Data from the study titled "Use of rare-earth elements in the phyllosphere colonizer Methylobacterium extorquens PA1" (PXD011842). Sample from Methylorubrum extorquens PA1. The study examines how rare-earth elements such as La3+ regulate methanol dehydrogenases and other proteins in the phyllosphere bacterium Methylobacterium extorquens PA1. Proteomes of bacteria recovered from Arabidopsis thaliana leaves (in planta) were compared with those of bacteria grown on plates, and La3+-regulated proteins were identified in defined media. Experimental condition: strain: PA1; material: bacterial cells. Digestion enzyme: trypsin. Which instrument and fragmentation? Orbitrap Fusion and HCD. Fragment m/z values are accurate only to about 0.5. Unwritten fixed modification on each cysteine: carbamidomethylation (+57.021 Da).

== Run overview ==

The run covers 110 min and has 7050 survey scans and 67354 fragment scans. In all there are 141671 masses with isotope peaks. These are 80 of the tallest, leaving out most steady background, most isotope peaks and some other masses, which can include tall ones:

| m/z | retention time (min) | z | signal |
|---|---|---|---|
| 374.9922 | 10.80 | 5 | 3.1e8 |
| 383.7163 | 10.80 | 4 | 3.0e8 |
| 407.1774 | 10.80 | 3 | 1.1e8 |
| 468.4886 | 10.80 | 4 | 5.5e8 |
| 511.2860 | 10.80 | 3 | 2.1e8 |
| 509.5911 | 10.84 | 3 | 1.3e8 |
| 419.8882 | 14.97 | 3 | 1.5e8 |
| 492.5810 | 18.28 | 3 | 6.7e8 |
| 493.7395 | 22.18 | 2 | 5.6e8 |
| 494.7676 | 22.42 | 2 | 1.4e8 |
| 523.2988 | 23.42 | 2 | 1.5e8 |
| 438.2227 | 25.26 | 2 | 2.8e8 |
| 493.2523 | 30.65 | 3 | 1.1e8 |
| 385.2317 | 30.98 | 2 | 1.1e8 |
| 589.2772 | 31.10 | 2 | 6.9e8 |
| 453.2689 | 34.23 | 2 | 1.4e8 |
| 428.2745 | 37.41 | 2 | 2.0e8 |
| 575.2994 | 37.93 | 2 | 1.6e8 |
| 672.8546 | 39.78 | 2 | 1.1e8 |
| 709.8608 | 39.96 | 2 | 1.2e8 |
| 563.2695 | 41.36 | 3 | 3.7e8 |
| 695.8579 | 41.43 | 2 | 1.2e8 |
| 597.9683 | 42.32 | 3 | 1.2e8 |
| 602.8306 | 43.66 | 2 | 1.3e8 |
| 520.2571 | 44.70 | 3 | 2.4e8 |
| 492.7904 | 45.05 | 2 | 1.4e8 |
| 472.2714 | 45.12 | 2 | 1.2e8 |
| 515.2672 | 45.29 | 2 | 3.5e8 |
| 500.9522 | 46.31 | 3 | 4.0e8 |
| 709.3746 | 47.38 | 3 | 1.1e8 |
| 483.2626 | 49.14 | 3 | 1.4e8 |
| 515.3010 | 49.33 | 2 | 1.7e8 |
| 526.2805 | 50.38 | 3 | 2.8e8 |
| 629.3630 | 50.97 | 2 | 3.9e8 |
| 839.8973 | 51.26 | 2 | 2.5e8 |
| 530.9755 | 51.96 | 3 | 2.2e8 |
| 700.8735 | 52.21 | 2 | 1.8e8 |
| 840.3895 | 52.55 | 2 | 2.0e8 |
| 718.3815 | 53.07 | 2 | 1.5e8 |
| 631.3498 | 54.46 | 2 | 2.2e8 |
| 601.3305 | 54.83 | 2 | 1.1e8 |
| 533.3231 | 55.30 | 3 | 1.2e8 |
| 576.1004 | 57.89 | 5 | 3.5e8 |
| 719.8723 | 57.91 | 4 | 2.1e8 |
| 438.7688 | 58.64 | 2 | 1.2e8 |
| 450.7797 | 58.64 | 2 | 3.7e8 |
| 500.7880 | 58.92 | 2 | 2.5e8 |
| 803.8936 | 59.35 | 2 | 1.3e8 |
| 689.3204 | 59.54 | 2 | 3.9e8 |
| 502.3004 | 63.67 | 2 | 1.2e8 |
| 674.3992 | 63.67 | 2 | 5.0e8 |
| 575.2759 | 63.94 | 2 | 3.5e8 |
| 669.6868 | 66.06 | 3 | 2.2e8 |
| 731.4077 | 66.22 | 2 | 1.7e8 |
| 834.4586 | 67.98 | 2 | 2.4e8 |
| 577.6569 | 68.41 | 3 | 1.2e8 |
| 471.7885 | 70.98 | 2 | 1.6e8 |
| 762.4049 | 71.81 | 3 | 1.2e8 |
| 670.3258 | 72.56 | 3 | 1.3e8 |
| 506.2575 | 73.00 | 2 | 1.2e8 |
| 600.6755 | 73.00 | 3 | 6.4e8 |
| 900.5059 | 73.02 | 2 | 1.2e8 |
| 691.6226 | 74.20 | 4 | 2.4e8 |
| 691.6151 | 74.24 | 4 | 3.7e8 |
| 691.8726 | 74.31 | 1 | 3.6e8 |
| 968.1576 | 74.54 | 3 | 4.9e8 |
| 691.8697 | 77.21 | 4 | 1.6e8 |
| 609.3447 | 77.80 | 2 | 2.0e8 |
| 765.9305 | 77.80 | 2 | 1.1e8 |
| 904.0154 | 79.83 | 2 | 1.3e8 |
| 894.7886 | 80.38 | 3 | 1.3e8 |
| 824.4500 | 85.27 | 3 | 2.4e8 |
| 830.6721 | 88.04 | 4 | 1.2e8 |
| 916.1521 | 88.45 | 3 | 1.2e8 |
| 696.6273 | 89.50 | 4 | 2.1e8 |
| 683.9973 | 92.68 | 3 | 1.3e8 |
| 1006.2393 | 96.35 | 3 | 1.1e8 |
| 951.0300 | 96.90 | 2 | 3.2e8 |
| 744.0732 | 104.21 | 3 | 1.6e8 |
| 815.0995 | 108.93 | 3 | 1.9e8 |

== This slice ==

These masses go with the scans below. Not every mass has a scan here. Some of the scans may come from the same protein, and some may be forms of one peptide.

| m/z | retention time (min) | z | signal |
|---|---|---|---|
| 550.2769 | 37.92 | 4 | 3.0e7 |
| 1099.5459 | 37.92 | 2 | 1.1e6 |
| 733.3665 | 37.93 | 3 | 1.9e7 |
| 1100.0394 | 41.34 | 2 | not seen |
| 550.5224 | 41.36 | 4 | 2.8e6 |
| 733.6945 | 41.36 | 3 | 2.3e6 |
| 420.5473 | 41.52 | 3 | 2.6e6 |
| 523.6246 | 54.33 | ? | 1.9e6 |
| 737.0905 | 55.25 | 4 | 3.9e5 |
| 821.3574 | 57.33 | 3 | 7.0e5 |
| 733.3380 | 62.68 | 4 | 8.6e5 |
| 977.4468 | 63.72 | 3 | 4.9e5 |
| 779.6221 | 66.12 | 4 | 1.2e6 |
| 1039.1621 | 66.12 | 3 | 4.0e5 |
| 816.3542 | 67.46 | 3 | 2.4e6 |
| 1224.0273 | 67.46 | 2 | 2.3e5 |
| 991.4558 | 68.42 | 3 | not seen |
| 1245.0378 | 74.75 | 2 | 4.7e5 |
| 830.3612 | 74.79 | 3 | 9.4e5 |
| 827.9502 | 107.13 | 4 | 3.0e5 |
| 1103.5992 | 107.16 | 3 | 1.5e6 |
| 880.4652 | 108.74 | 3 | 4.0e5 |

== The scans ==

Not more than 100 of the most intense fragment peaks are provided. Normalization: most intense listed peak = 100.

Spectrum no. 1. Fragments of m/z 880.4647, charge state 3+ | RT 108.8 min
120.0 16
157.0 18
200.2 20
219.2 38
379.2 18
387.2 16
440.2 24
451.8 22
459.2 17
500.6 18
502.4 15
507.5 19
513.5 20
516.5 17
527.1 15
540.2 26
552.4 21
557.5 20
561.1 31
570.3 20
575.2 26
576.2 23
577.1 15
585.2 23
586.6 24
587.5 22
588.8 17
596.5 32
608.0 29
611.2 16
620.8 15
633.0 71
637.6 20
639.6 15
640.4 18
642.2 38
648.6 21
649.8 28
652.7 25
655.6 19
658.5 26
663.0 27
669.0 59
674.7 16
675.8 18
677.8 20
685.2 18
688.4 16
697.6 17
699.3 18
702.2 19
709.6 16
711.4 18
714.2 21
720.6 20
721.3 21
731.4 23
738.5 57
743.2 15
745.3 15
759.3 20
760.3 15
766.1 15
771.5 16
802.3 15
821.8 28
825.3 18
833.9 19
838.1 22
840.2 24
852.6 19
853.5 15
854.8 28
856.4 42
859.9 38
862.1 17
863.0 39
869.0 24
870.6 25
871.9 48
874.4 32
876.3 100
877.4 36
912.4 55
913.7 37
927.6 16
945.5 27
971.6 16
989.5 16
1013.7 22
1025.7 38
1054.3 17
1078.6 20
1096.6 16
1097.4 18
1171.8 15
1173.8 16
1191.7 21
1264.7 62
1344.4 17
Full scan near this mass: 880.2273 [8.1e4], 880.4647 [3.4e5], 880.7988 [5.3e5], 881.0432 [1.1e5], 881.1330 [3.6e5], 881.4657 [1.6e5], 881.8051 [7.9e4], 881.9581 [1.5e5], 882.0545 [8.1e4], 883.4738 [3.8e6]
Labelled peaks: 120.0: immonium F, 219.2: a2, 513.5: y10^2+, 561.1: b11^2+, 596.5: b12^2+, 633.0: y13^2+, 688.4: b14^2+, 738.5: y7, 825.3: y8, 876.3: b9, 877.4: b9 isotope, 912.4: y9, 989.5: b10-H2O, 1025.7: y10, 1078.6: y11-H2O, 1096.6: y11, 1097.4: b23^2+, 1191.7: b12, 1264.7: y13
Candidate sequences: {"FVTSVSALAMLALAPAALSSGAYANDK": 0.90}
From: Methanol dehydrogenase, alpha subunit (mxaF, A0A1P8QPB7, Methylorubrum extorquens)

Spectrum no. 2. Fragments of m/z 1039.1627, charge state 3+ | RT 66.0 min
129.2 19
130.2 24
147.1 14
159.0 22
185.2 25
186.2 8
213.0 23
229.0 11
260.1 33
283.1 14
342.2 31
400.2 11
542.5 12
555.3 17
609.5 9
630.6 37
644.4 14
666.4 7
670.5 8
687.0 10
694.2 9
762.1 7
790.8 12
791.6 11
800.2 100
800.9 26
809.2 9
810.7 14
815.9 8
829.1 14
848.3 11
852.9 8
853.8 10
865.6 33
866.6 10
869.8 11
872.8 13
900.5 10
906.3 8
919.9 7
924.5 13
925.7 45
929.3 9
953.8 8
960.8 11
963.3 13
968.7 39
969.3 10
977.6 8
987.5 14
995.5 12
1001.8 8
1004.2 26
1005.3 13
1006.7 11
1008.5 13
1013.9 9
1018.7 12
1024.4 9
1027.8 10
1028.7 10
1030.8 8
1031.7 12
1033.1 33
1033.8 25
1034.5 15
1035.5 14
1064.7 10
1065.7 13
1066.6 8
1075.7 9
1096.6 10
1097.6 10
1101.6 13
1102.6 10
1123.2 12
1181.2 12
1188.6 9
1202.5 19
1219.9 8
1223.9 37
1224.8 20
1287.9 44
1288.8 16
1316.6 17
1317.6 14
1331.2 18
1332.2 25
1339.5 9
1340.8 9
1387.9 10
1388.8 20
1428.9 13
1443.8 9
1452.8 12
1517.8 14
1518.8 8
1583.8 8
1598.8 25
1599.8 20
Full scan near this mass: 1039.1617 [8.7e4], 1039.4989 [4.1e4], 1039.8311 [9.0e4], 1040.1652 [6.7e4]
Labelled peaks: 129.2: y1-H2O, 147.1: y1, 159.0: immonium W, 185.2: a2, 213.0: b2, 260.1: y2, 342.2: b3, 542.5: b5 or b10-H2O^2+, 609.5: y5, 644.4: b11^2+, 666.4: y17-H2O^3+, 670.5: b6, 800.2: y14^2+, 852.9: y22-H2O^3+, 865.6: y15^2+, 900.5: b16^2+, 924.5: y8, 925.7: y24^3+, 968.7: y25^3+, 987.5: b9, 1001.8: y26^3+, 1008.5: y17^2+, 1033.1: p-H2O^3+, 1096.6: b19^2+, 1101.6: b10, 1102.6: b10 isotope, 1202.5: y10, 1223.9: y21^2+, 1287.9: y22^2+, 1316.6: y11, 1317.6: y11 isotope, 1331.2: y23^2+, 1387.9: y24^2+, 1428.9: b25^2+, 1517.8: b13, 1518.8: b13 isotope, 1598.8: y14, 1599.8: y14 isotope
Candidate sequences: {"LVELSKSDDNWVMPGKNYDSNNFSDLK": 0.99}
From: Methanol dehydrogenase, alpha subunit (mxaF, A0A1P8QPB7, Methylorubrum extorquens)

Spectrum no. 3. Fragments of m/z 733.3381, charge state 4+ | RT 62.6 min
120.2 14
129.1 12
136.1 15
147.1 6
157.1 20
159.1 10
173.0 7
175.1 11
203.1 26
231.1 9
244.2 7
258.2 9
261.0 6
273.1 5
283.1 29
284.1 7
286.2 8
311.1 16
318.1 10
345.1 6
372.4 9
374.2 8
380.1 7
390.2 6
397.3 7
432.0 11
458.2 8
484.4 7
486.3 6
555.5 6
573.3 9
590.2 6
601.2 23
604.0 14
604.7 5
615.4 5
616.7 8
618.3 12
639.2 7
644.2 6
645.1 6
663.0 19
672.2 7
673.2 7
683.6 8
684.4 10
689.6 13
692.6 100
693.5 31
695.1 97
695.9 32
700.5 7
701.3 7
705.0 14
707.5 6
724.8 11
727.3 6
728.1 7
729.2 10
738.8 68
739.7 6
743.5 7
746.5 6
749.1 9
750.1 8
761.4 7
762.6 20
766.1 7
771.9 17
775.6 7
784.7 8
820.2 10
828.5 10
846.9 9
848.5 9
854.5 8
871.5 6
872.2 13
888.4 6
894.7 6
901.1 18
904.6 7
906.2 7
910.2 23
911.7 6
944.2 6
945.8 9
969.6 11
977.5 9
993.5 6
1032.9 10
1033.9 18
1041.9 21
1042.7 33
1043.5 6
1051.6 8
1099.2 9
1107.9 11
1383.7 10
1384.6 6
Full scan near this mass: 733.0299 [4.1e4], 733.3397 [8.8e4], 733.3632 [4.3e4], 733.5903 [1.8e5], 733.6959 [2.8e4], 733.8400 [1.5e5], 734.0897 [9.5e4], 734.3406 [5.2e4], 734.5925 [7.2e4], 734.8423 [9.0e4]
Labelled peaks: 120.2: immonium F, 129.1: y1-H2O, 136.1: immonium Y, 147.1: y1, 159.1: immonium W, 175.1: a2, 203.1: b2, 244.2: y2-NH3, 261.0: y2, 318.1: b3, 372.4: y6^2+, 374.2: y3, 432.0: b4, 484.4: y4-H2O, 601.2: b5-NH3 or y15^3+, 604.0: y10^2+, 618.3: b5, 663.0: y17^3+, 695.1: y18^3+, 705.0: y12^2+, 729.2: p-H2O^4+, 738.8: y19^3+, 743.5: y6, 762.6: y13^2+, 771.9: y20^3+, 901.1: y15^2+, 910.2: y23^3+, 1041.9: y18^2+, 1107.9: y19^2+, 1383.7: b24-H2O^2+
Candidate sequences: {"SDDNWVMPGKNYDSN[+0.9840]NFSDLKQINK": 0.75, "SDDNWVMPGKNYDSNN[+0.9840]FSDLKQINK": 0.20}
These differ only in where the modification sits.
From: Methanol dehydrogenase, alpha subunit (mxaF, A0A1P8QPB7, Methylorubrum extorquens)

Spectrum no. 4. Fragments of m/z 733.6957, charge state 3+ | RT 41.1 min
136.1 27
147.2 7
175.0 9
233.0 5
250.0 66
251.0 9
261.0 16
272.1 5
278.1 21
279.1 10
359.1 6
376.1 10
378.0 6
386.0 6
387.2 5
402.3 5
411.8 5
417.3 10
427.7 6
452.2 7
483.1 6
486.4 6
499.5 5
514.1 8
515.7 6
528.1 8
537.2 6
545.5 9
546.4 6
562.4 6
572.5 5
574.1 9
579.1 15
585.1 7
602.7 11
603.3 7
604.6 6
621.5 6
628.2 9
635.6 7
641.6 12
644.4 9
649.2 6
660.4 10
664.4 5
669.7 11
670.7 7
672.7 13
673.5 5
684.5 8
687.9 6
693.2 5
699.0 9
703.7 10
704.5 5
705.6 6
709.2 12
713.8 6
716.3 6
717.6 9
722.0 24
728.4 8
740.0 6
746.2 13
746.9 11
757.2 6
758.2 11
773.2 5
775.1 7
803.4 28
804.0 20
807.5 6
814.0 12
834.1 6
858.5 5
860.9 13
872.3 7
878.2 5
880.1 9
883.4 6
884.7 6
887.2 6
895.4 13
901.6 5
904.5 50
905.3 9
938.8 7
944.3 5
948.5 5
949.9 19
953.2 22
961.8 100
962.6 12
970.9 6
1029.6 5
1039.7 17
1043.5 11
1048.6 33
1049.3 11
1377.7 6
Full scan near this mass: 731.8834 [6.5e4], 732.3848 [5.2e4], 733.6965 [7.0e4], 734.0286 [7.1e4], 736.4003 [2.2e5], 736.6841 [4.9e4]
Labelled peaks: 136.1: immonium Y, 147.2: y1, 250.0: a2, 278.1: b2, 376.1: b3-NH3, 417.3: y4, 545.5: y5, 574.1: y15^3+, 660.4: y6, 672.7: y12^2+, 746.9: y13^2+, 803.4: y14^2+, 860.9: y15^2+, 901.6: y8, 904.5: y16^2+, 961.8: y17^2+, 1029.6: y9
Candidate sequences: {"NYDSNNFSDLKQIN[+0.9840]KGNVK": 0.90}
From: Methanol dehydrogenase, alpha subunit (mxaF, A0A1P8QPB7, Methylorubrum extorquens)

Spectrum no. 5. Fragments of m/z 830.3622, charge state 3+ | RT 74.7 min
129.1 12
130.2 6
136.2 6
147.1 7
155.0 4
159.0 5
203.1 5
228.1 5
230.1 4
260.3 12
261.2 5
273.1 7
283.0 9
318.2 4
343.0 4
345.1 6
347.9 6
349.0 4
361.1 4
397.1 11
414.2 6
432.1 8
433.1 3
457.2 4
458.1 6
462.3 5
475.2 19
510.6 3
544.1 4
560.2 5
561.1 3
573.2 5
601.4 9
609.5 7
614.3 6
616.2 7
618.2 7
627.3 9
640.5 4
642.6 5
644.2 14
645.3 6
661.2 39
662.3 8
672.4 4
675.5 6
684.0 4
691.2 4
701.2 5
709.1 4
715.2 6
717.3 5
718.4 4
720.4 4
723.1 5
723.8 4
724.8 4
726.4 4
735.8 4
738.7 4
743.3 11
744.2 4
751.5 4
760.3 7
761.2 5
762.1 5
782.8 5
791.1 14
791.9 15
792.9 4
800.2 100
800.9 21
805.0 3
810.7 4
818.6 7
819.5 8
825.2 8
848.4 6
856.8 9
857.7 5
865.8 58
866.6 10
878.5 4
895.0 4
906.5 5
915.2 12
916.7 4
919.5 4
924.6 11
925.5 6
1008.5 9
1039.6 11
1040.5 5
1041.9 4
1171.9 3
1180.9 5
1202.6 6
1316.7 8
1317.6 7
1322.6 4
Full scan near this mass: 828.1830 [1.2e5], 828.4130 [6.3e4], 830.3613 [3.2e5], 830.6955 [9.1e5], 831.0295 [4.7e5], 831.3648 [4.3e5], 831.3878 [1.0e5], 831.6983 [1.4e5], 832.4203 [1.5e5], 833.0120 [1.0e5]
Relative to scan 2, the neutral mass is about 626.40 Da lighter. The peaks in common include that scan's y1, y2, y5, y8, y10, y11, y14^2+ and y15^2+. Moved by the same mass: that scan's b9 to 361.1 (b3 here), b10 to 475.2 (b4 here).
Labelled peaks: 129.1: y1-H2O, 136.2: immonium Y, 147.1: y1, 228.1: b2-H2O, 260.3: y2, 361.1: b3, 457.2: b4-H2O, 462.3: y4, 475.2: b4, 609.5: y5, 644.2: b5-NH3 or b11^2+, 661.2: b5, 662.3: b5 isotope, 751.5: y13^2+, 760.3: b6, 791.1: y14-H2O^2+, 800.2: y14^2+, 819.5: y7-H2O, 865.8: y15^2+, 915.2: y16^2+, 924.6: y8, 925.5: y8 isotope, 1039.6: y9, 1040.5: y9 isotope, 1202.6: y10, 1316.7: y11, 1317.6: y11 isotope
Candidate sequences: {"[+43.0058]-SDDNWVMPGKNYDSNNFSDLK": 0.85}
From: Methanol dehydrogenase, alpha subunit (mxaF, A0A1P8QPB7, Methylorubrum extorquens)

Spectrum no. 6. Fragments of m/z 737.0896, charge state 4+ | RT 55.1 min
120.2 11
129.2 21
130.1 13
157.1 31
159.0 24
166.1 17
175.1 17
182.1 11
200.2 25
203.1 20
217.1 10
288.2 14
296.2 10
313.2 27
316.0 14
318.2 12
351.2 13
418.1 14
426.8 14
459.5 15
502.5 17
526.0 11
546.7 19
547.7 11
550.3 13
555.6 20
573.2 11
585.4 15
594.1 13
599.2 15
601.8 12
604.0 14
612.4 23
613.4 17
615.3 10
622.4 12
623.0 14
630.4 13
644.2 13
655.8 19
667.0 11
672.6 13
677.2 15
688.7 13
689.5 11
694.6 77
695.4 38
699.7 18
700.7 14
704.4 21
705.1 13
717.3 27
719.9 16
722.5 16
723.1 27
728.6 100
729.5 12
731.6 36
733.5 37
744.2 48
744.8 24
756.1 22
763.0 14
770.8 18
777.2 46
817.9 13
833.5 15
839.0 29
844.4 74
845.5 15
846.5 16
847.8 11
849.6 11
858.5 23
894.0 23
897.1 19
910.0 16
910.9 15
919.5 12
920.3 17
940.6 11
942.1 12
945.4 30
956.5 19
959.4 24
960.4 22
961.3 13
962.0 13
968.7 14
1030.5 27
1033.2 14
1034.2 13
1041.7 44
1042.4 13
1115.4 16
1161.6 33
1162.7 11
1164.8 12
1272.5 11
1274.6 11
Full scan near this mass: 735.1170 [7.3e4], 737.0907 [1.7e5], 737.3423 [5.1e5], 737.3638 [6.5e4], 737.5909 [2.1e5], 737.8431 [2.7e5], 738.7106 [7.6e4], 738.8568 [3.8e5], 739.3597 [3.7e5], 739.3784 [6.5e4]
Labelled peaks: 120.2: immonium F, 129.2: y1-H2O, 159.0: immonium W, 175.1: a2, 203.1: b2, 318.2: b3, 502.5: y4 or y13-H2O^3+, 612.4: y5-H2O, 630.4: y5, 704.4: y12^2+, 717.3: b6, 744.2: y19^3+, 858.5: y7, 945.4: y8, 1041.7: y18^2+, 1115.4: y19^2+, 1164.8: y20^2+
Candidate sequences: {"SDDNWVM[+15.9949]PGKNYDSNNFSDLKQINK": 0.98}
From: Methanol dehydrogenase, alpha subunit (mxaF, A0A1P8QPB7, Methylorubrum extorquens)

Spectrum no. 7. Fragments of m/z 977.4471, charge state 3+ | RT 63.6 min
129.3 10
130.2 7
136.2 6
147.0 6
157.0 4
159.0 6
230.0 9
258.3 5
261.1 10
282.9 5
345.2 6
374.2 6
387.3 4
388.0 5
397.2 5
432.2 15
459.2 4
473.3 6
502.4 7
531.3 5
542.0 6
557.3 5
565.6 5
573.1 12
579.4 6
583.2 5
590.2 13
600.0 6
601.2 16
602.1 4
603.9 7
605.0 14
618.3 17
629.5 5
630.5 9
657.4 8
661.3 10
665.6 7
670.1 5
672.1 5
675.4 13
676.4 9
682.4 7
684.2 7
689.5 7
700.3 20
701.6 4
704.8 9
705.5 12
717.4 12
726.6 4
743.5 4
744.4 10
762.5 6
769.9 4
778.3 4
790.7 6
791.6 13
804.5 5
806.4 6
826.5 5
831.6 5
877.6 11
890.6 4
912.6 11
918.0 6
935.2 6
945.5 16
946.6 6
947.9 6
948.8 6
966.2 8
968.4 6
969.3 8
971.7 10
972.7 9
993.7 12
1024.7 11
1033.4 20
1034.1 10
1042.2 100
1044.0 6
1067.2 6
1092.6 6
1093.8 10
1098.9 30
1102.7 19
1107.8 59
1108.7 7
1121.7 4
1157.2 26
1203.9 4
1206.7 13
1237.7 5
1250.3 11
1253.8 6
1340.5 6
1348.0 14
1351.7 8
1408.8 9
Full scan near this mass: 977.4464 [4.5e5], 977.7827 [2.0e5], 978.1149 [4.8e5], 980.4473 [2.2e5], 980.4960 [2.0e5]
Compared with scan 6, this peptide measures about 15.01 Da lighter. Recurring here: that scan's b6 and y5. Moved by the same mass, divided by the ion's charge: scan 6's y19^2+ to 1107.8, y20^2+ to 1157.2.
Labelled peaks: 136.2: immonium Y, 261.1: y2, 374.2: y3, 432.2: b4, 502.4: y4, 590.2: a5, 601.2: y15^3+ or b5-NH3, 603.9: y10^2+, 618.3: b5, 630.5: y5, 661.3: y11^2+, 700.3: b6-NH3, 717.4: b6, 743.5: y6, 945.5: y8 or b8, 971.7: p-H2O^3+, 993.7: y17^2+ or b17^2+, 1042.2: y18^2+, 1092.6: y9, 1098.9: y19-H2O^2+ or y19-NH3^2+, 1107.8: y19^2+, 1157.2: y20^2+, 1206.7: y10, 1250.3: y21^2+, 1408.8: y12
Candidate sequences: {"SDDNWVMPGKNYDSN[+0.9840]NFSDLKQINK": 0.95}
From: Methanol dehydrogenase, alpha subunit (mxaF, A0A1P8QPB7, Methylorubrum extorquens)

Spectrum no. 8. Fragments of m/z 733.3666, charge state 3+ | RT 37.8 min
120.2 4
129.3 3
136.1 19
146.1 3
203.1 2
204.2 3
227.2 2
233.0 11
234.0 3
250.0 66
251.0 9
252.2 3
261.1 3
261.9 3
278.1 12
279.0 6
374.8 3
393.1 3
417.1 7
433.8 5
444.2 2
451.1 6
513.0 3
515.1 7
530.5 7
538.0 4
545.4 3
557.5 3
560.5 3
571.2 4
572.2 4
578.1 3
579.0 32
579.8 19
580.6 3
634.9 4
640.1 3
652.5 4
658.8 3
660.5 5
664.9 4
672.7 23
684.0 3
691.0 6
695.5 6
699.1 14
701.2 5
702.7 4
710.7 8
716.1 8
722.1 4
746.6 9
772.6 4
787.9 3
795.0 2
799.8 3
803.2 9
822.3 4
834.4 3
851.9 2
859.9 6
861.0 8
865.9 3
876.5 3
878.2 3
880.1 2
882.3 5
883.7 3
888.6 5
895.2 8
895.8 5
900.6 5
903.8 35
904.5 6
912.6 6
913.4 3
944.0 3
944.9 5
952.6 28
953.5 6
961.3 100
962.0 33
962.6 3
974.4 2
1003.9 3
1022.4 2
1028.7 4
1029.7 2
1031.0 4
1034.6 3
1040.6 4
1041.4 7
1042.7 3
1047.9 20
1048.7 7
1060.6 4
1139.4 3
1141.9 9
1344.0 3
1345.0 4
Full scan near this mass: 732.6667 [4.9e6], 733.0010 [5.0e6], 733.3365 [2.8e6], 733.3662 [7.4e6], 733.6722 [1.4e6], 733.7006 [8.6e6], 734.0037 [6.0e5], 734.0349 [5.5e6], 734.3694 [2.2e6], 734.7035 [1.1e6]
Relative to scan 4, this peptide measures about 0.99 Da lighter. Recurring here: that scan's b2, y4, y5, y12^2+, y14^2+ and y17^2+.
Labelled peaks: 120.2: immonium F, 136.1: immonium Y, 250.0: a2, 278.1: b2, 393.1: b3, 417.1: y4, 545.4: y5, 672.7: y12^2+, 772.6: y7, 803.2: y14^2+, 859.9: y15^2+, 900.6: y8, 903.8: y16^2+, 961.3: y17^2+, 1028.7: y9, 1029.7: y9 isotope, 1042.7: y18^2+, 1141.9: y10
Candidate sequences: {"NYDSNNFSDLKQINKGNVK": 0.99}
From: Methanol dehydrogenase, alpha subunit (mxaF, A0A1P8QPB7, Methylorubrum extorquens)

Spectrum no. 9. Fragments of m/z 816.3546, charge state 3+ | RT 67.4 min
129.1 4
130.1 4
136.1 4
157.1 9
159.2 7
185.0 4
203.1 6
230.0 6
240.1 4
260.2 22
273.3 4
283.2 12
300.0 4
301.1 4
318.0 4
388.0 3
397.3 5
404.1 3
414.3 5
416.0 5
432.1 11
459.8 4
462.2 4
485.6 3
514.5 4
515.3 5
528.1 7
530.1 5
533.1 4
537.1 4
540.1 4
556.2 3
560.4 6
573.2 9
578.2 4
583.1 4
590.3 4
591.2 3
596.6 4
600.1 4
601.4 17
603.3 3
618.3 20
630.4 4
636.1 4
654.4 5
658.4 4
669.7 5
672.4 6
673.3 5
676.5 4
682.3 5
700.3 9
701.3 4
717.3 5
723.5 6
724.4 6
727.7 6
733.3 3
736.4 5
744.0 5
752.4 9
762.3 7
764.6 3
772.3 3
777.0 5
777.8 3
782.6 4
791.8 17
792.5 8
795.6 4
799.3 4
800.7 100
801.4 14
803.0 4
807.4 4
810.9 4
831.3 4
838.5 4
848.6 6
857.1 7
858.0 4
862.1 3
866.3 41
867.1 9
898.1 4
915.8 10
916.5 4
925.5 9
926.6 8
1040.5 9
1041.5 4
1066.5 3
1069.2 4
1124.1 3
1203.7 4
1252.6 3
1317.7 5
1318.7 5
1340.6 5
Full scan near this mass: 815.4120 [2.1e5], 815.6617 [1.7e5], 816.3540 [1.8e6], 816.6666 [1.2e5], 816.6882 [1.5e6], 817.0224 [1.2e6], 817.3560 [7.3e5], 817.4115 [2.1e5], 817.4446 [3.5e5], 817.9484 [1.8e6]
Compared with scan 7, this peptide measures about 483.28 Da lighter. Shared peaks include scan 7's b4, b5 and b6. Moved by the same mass, divided by the ion's charge: scan 7's y6 to 260.2 (y2 here), y12 to 925.5 (y8 here), y18^2+ to 800.7 (y14^2+ here), y19^2+ to 866.3 (y15^2+ here), y20^2+ to 915.8 (y16^2+ here).
Labelled peaks: 129.1: y1-H2O, 136.1: immonium Y, 159.2: immonium W, 203.1: b2, 260.2: y2, 432.1: b4, 462.2: y4, 618.3: b5, 700.3: b6-NH3, 701.3: b6-NH3 isotope, 717.3: b6, 723.5: y12^2+, 724.4: y6, 791.8: y14-H2O^2+ or y14-NH3^2+, 800.7: y14^2+, 831.3: b7-NH3, 838.5: y7, 866.3: y15^2+, 915.8: y16^2+, 925.5: y8, 1040.5: y9, 1041.5: y9 isotope, 1317.7: y11, 1318.7: y11 isotope
Candidate sequences: {"SDDNWVMPGKNYDSNN[+0.9840]FSDLK": 0.75, "SDDNWVMPGKNYDSN[+0.9840]NFSDLK": 0.25}
These differ only in where the modification sits.
From: Methanol dehydrogenase, alpha subunit (mxaF, A0A1P8QPB7, Methylorubrum extorquens)

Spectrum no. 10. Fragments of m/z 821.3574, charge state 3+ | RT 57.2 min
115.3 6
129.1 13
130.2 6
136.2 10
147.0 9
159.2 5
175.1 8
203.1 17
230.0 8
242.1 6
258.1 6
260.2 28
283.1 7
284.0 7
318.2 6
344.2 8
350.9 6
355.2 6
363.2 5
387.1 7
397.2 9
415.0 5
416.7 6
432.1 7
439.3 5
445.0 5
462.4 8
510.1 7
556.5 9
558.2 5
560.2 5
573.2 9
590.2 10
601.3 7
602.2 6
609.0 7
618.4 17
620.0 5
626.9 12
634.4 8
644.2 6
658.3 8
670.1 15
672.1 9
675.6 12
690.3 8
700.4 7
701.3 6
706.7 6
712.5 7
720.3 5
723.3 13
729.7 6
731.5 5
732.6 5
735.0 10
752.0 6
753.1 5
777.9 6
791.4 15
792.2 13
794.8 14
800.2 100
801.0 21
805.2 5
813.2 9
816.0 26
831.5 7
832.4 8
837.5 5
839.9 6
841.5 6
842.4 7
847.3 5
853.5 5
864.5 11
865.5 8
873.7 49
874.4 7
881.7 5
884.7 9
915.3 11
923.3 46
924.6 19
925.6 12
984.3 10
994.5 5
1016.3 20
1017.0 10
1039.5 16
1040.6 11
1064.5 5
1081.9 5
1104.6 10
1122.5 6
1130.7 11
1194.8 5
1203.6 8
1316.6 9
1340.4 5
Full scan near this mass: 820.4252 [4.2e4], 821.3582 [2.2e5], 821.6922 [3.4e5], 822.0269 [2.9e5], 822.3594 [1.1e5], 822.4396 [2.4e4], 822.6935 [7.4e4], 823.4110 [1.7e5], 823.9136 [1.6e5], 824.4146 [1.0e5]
Relative to scan 6, the neutral mass is about 483.28 Da lighter. Shared peaks include scan 6's b2 and b3. Moved by the same mass, divided by the ion's charge: that scan's y5 to 147.0 (y1 here), y8 to 462.4 (y4 here), y18^2+ to 800.2 (y14^2+ here), y19^2+ to 873.7 (y15^2+ here), y20^2+ to 923.3 (y16^2+ here).
Labelled peaks: 129.1: y1-H2O, 136.2: immonium Y, 147.0: y1, 159.2: immonium W, 175.1: a2, 203.1: b2, 260.2: y2, 318.2: b3, 432.1: b4, 462.4: y4, 590.2: a5, 601.3: b5-NH3, 618.4: b5, 700.4: b6-NH3, 712.5: b12^2+, 723.3: y6 or y12^2+, 800.2: y14^2+, 813.2: b14^2+, 837.5: y7, 847.3: b7-NH3, 864.5: b7 or y15-H2O^2+, 873.7: y15^2+, 923.3: y16^2+, 924.6: y8, 925.6: y8 isotope, 1016.3: y17^2+, 1039.5: y9, 1040.6: y9 isotope, 1130.7: y19^2+, 1316.6: y11
Candidate sequences: {"SDDNWVM[+15.9949]PGKNYDSNNFSDLK": 0.99}
From: Methanol dehydrogenase, alpha subunit (mxaF, A0A1P8QPB7, Methylorubrum extorquens)

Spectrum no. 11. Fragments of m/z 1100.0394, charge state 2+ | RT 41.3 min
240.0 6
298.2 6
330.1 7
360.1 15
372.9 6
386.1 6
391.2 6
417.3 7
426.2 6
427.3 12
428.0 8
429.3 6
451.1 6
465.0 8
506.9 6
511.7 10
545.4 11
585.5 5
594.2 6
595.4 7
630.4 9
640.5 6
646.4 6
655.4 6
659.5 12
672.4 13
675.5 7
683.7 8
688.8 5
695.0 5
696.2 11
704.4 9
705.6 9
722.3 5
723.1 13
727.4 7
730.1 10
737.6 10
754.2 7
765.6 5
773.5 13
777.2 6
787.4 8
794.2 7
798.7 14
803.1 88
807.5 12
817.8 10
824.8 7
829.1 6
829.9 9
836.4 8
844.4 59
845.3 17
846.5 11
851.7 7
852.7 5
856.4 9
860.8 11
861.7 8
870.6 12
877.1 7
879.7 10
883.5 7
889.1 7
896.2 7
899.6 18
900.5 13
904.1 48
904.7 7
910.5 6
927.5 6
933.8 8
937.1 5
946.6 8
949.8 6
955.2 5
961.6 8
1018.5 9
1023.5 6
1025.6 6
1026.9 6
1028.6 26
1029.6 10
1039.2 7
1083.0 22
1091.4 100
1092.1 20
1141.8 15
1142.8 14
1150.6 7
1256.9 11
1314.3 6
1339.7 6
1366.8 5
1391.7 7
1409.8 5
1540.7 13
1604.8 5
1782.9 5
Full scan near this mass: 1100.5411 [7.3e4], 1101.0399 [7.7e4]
The same neutral mass as scan 4, in a different charge state and at about the same time. A modification may sit on another residue here, which would move the fragments between the two sites. Shared peaks include scan 4's y4, y5, y12^2+, y14^2+, y15^2+, y16^2+ and y17^2+.
Labelled peaks: 360.1: y3, 417.3: y4, 545.4: y5, 659.5: y6, 672.4: y12^2+, 803.1: y14^2+, 856.4: b7, 860.8: y15^2+, 883.5: y8-NH3, 904.1: y16^2+, 961.6: y17^2+, 1028.6: y9, 1029.6: y9 isotope, 1091.4: p-H2O^2+, 1141.8: y10, 1256.9: y11, 1540.7: b13, 1604.8: y14, 1782.9: b15
Candidate sequences: {"NYDSN[+0.9840]NFSDLKQINKGNVK": 0.90, "NYDSNN[+0.9840]FSDLKQINKGNVK": 0.05}
These differ only in where the modification sits.
From: Methanol dehydrogenase, alpha subunit (mxaF, A0A1P8QPB7, Methylorubrum extorquens)

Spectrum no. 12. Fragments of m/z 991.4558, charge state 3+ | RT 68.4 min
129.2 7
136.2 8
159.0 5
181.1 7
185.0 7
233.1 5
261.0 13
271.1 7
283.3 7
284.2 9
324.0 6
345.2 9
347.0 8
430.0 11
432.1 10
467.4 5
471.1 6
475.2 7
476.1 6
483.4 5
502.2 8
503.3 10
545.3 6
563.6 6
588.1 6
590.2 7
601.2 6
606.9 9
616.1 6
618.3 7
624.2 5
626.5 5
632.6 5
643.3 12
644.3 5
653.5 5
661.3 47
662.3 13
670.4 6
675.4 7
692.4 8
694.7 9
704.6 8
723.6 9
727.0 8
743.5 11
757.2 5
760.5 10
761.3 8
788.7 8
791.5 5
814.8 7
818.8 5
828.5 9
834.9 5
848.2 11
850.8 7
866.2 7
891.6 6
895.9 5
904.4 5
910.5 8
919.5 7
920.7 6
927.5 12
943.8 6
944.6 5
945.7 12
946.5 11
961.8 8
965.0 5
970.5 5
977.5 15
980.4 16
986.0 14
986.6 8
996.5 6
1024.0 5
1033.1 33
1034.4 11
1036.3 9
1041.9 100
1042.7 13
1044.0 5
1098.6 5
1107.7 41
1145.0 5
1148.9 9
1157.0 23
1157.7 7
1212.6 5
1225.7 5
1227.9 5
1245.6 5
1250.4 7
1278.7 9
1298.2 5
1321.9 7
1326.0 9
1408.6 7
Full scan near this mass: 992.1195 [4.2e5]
Against scan 5, the neutral mass is about 483.28 Da heavier. Shared peaks include scan 5's b4, b5 and b6. Moved by the same mass, divided by the ion's charge: scan 5's y2 to 743.5 (y6 here), y4 to 945.7 (y8 here), y14^2+ to 1041.9 (y18^2+ here), y16^2+ to 1157.0 (y20^2+ here).
Labelled peaks: 129.2: y1-H2O, 136.2: immonium Y, 159.0: immonium W, 261.0: y2, 430.0: y7^2+, 475.2: b4, 502.2: y4, 643.3: b5-H2O, 644.3: b5-H2O isotope, 661.3: b5, 662.3: b5 isotope, 694.7: y18^3+, 704.6: y12^2+, 743.5: y6, 760.5: b6, 927.5: y8-H2O, 945.7: y8, 1041.9: y18^2+, 1157.0: y20^2+
Candidate sequences: {"[+43.0058]-SDDNWVMPGKNYDSNNFSDLKQINK": 0.80}
From: Methanol dehydrogenase, alpha subunit (mxaF, A0A1P8QPB7, Methylorubrum extorquens), if the peptide is right

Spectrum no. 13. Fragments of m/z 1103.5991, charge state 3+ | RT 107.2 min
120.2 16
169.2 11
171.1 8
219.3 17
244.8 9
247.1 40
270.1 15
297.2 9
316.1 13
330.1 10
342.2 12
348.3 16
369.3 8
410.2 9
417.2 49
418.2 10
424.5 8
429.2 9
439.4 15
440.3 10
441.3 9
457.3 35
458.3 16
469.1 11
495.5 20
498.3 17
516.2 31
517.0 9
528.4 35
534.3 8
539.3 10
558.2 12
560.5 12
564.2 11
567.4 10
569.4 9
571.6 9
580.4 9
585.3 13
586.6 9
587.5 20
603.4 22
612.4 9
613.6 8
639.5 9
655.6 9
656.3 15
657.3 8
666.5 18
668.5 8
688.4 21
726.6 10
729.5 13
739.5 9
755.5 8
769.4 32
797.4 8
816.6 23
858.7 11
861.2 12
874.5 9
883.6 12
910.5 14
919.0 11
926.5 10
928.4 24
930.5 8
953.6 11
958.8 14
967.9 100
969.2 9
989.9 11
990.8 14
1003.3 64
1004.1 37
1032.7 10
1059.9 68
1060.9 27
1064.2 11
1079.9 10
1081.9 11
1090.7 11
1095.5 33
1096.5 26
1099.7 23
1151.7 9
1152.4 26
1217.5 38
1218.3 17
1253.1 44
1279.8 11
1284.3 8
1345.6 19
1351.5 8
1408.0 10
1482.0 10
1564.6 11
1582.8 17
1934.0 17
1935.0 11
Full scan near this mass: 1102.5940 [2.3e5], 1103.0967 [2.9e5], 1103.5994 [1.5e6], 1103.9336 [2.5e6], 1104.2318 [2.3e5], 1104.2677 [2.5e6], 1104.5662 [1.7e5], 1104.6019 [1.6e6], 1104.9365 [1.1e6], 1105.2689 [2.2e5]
Labelled peaks: 247.1: b2, 330.1: b3-H2O or y3-NH3, 348.3: b3, 417.2: b4-H2O, 418.2: b4-H2O isotope, 516.2: b5-H2O, 517.0: b5-H2O isotope, 534.3: b5, 558.2: y5-NH3, 688.4: y6, 816.6: y7, 883.6: y17^2+, 919.0: y18^2+, 967.9: y19^2+, 1003.3: y20^2+, 1059.9: y21^2+, 1095.5: y22^2+, 1151.7: y23^2+, 1217.5: y24^2+, 1253.1: y25^2+, 1279.8: y11, 1482.0: b30^2+, 1934.0: y19, 1935.0: y19 isotope
Candidate sequences: {"FVTSVSALAMLALAPAALSSGAYANDKLVELSK": 0.99}
From: Methanol dehydrogenase, alpha subunit (mxaF, A0A1P8QPB7, Methylorubrum extorquens)

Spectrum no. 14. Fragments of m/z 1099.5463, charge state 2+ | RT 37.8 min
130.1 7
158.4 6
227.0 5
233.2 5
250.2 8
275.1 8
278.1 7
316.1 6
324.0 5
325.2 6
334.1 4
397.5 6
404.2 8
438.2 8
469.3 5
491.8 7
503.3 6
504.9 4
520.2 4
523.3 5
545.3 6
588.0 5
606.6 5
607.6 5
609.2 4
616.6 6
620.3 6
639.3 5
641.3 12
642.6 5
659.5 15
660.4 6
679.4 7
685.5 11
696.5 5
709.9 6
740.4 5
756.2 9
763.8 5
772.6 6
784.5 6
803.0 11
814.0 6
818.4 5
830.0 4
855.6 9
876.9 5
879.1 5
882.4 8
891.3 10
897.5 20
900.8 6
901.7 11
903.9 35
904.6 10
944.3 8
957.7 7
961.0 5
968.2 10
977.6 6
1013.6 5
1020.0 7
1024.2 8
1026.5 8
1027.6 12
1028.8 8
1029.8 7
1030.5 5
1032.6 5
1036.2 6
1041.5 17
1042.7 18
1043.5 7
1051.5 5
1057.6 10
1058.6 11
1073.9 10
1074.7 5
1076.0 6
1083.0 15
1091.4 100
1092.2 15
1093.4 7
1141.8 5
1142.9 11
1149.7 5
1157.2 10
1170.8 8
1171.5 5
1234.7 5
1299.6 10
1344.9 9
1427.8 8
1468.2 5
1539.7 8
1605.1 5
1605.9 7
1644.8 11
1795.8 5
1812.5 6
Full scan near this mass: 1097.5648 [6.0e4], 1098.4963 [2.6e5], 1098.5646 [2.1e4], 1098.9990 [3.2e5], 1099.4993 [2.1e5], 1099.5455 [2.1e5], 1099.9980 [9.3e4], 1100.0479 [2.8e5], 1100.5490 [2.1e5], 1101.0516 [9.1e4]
The same neutral mass as scan 8, in a different charge state and at about the same time. The peaks in common include that scan's y5, y7, y8, y10, y14^2+, y16^2+ and y18^2+.
Labelled peaks: 250.2: a2, 545.3: y5, 642.6: y6-NH3, 659.5: y6, 660.4: y6 isotope, 772.6: y7, 803.0: y14^2+, 855.6: b7, 900.8: y8, 903.9: y16^2+, 968.2: b17-H2O^2+, 1042.7: y18^2+, 1057.6: b9, 1141.8: y10, 1170.8: b10, 1539.7: b13, 1605.1: y14
Candidate sequences: {"NYDSNNFSDLKQINKGNVK": 0.99}
From: Methanol dehydrogenase, alpha subunit (mxaF, A0A1P8QPB7, Methylorubrum extorquens)

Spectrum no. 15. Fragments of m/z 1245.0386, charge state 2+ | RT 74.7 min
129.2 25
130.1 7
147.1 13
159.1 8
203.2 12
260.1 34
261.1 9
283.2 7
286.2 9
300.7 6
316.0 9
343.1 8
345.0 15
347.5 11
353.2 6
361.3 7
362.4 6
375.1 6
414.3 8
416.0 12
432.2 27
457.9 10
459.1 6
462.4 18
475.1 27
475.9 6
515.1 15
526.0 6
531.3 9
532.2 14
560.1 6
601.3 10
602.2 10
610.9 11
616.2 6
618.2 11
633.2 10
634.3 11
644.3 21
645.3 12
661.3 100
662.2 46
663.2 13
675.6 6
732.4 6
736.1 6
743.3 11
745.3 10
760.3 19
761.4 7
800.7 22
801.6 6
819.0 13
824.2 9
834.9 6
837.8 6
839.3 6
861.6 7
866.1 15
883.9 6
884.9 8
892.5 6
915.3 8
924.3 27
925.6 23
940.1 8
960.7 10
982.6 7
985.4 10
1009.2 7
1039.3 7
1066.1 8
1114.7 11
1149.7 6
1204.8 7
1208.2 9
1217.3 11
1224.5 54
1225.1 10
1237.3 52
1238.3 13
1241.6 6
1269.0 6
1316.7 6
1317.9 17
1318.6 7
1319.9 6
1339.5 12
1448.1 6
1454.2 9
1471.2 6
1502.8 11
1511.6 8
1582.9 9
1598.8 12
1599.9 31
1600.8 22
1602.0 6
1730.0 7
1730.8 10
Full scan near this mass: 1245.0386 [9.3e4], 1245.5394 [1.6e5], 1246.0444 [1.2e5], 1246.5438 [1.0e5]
Same neutral mass as scan 5, at another charge and at about the same time. Recurring here: scan 5's b4, b5, b6, y1, y2, y4, y8 and y9.
Labelled peaks: 129.2: y1-H2O, 147.1: y1, 159.1: immonium W, 260.1: y2, 343.1: b3-H2O, 361.3: b3, 375.1: y3, 457.9: b4-NH3, 462.4: y4, 475.1: b4, 475.9: b4 isotope, 633.2: a5, 644.3: b5-NH3 or b11^2+, 661.3: b5, 662.2: b5 isotope, 732.4: a6, 743.3: b6-NH3, 760.3: b6, 761.4: b6 isotope, 924.3: y8, 1039.3: y9, 1598.8: y14
Candidate sequences: {"[+43.0058]-SDDNWVMPGKNYDSNNFSDLK": 0.85}
From: Methanol dehydrogenase, alpha subunit (mxaF, A0A1P8QPB7, Methylorubrum extorquens)

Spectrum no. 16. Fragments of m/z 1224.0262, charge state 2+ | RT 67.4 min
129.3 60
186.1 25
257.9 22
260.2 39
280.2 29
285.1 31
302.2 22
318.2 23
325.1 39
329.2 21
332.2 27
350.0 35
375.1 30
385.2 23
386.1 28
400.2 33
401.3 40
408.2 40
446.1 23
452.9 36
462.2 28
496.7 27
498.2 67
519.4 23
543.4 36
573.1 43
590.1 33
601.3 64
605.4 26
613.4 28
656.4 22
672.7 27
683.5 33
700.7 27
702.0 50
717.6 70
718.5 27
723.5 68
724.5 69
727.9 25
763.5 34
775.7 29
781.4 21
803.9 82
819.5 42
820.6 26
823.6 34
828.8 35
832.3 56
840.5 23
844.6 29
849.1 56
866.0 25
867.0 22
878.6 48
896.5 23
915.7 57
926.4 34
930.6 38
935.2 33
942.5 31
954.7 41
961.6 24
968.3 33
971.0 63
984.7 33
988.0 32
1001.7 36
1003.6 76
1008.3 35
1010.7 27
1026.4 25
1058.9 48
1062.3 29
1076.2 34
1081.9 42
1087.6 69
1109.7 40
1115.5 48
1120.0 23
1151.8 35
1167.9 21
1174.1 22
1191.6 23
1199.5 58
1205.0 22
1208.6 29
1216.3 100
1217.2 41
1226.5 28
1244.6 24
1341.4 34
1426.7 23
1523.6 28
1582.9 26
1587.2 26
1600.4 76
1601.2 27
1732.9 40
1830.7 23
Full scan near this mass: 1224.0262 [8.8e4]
Labelled peaks: 260.2: y2, 318.2: b3, 375.1: y3, 462.2: y4, 723.5: y6, 866.0: y15^2+, 915.7: y16^2+, 1226.5: b11-H2O, 1244.6: b11
Candidate sequences: {"SDDNWVMPGKNYDSN[+0.9840]NFSDLK": 0.40}
From: Methanol dehydrogenase, alpha subunit (mxaF, A0A1P8QPB7, Methylorubrum extorquens), if the peptide is right

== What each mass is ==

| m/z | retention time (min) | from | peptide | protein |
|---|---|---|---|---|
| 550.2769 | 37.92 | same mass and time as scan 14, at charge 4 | NYDSNNFSDLKQINKGNVK | mxaF |
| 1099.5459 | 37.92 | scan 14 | NYDSNNFSDLKQINKGNVK | mxaF |
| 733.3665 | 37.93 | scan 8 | NYDSNNFSDLKQINKGNVK | mxaF |
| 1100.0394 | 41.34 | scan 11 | NYDSN[+0.9840]NFSDLKQINKGNVK (site uncertain) | mxaF |
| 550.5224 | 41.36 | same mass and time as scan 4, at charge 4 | NYDSNNFSDLKQIN[+0.9840]KGNVK | mxaF |
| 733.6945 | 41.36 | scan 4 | NYDSNNFSDLKQIN[+0.9840]KGNVK | mxaF |
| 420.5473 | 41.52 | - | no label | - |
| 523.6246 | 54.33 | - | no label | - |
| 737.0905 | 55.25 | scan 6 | SDDNWVM[+15.9949]PGKNYDSNNFSDLKQINK | mxaF |
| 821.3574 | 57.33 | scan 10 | SDDNWVM[+15.9949]PGKNYDSNNFSDLK | mxaF |
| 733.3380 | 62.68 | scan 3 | SDDNWVMPGKNYDSN[+0.9840]NFSDLKQINK (site uncertain) | mxaF |
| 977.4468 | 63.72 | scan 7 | SDDNWVMPGKNYDSN[+0.9840]NFSDLKQINK | mxaF |
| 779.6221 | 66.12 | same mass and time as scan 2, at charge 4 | LVELSKSDDNWVMPGKNYDSNNFSDLK | mxaF |
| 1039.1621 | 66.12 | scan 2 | LVELSKSDDNWVMPGKNYDSNNFSDLK | mxaF |
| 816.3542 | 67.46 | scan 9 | SDDNWVMPGKNYDSNN[+0.9840]FSDLK (site uncertain) | mxaF |
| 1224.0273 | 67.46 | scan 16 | SDDNWVMPGKNYDSN[+0.9840]NFSDLK (only a guess) | mxaF, if the peptide is right |
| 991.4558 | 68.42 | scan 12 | [+43.0058]-SDDNWVMPGKNYDSNNFSDLKQINK (uncertain) | mxaF, if the peptide is right |
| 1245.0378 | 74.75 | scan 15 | [+43.0058]-SDDNWVMPGKNYDSNNFSDLK | mxaF |
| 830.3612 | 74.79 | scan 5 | [+43.0058]-SDDNWVMPGKNYDSNNFSDLK | mxaF |
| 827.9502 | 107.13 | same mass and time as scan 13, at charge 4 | FVTSVSALAMLALAPAALSSGAYANDKLVELSK | mxaF |
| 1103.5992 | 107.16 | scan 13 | FVTSVSALAMLALAPAALSSGAYANDKLVELSK | mxaF |
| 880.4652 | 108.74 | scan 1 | FVTSVSALAMLALAPAALSSGAYANDK | mxaF |

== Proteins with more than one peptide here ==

- Scans 1, 2, 3, 4, 5, 6, 7, 8, 9, 10, 11, 13, 14 and 15: 6 peptides of Methanol dehydrogenase, alpha subunit (mxaF, A0A1P8QPB7, Methylorubrum extorquens). These scans cover residues 4-65 of its 626 residues. Scans 12 and 16 may belong here too.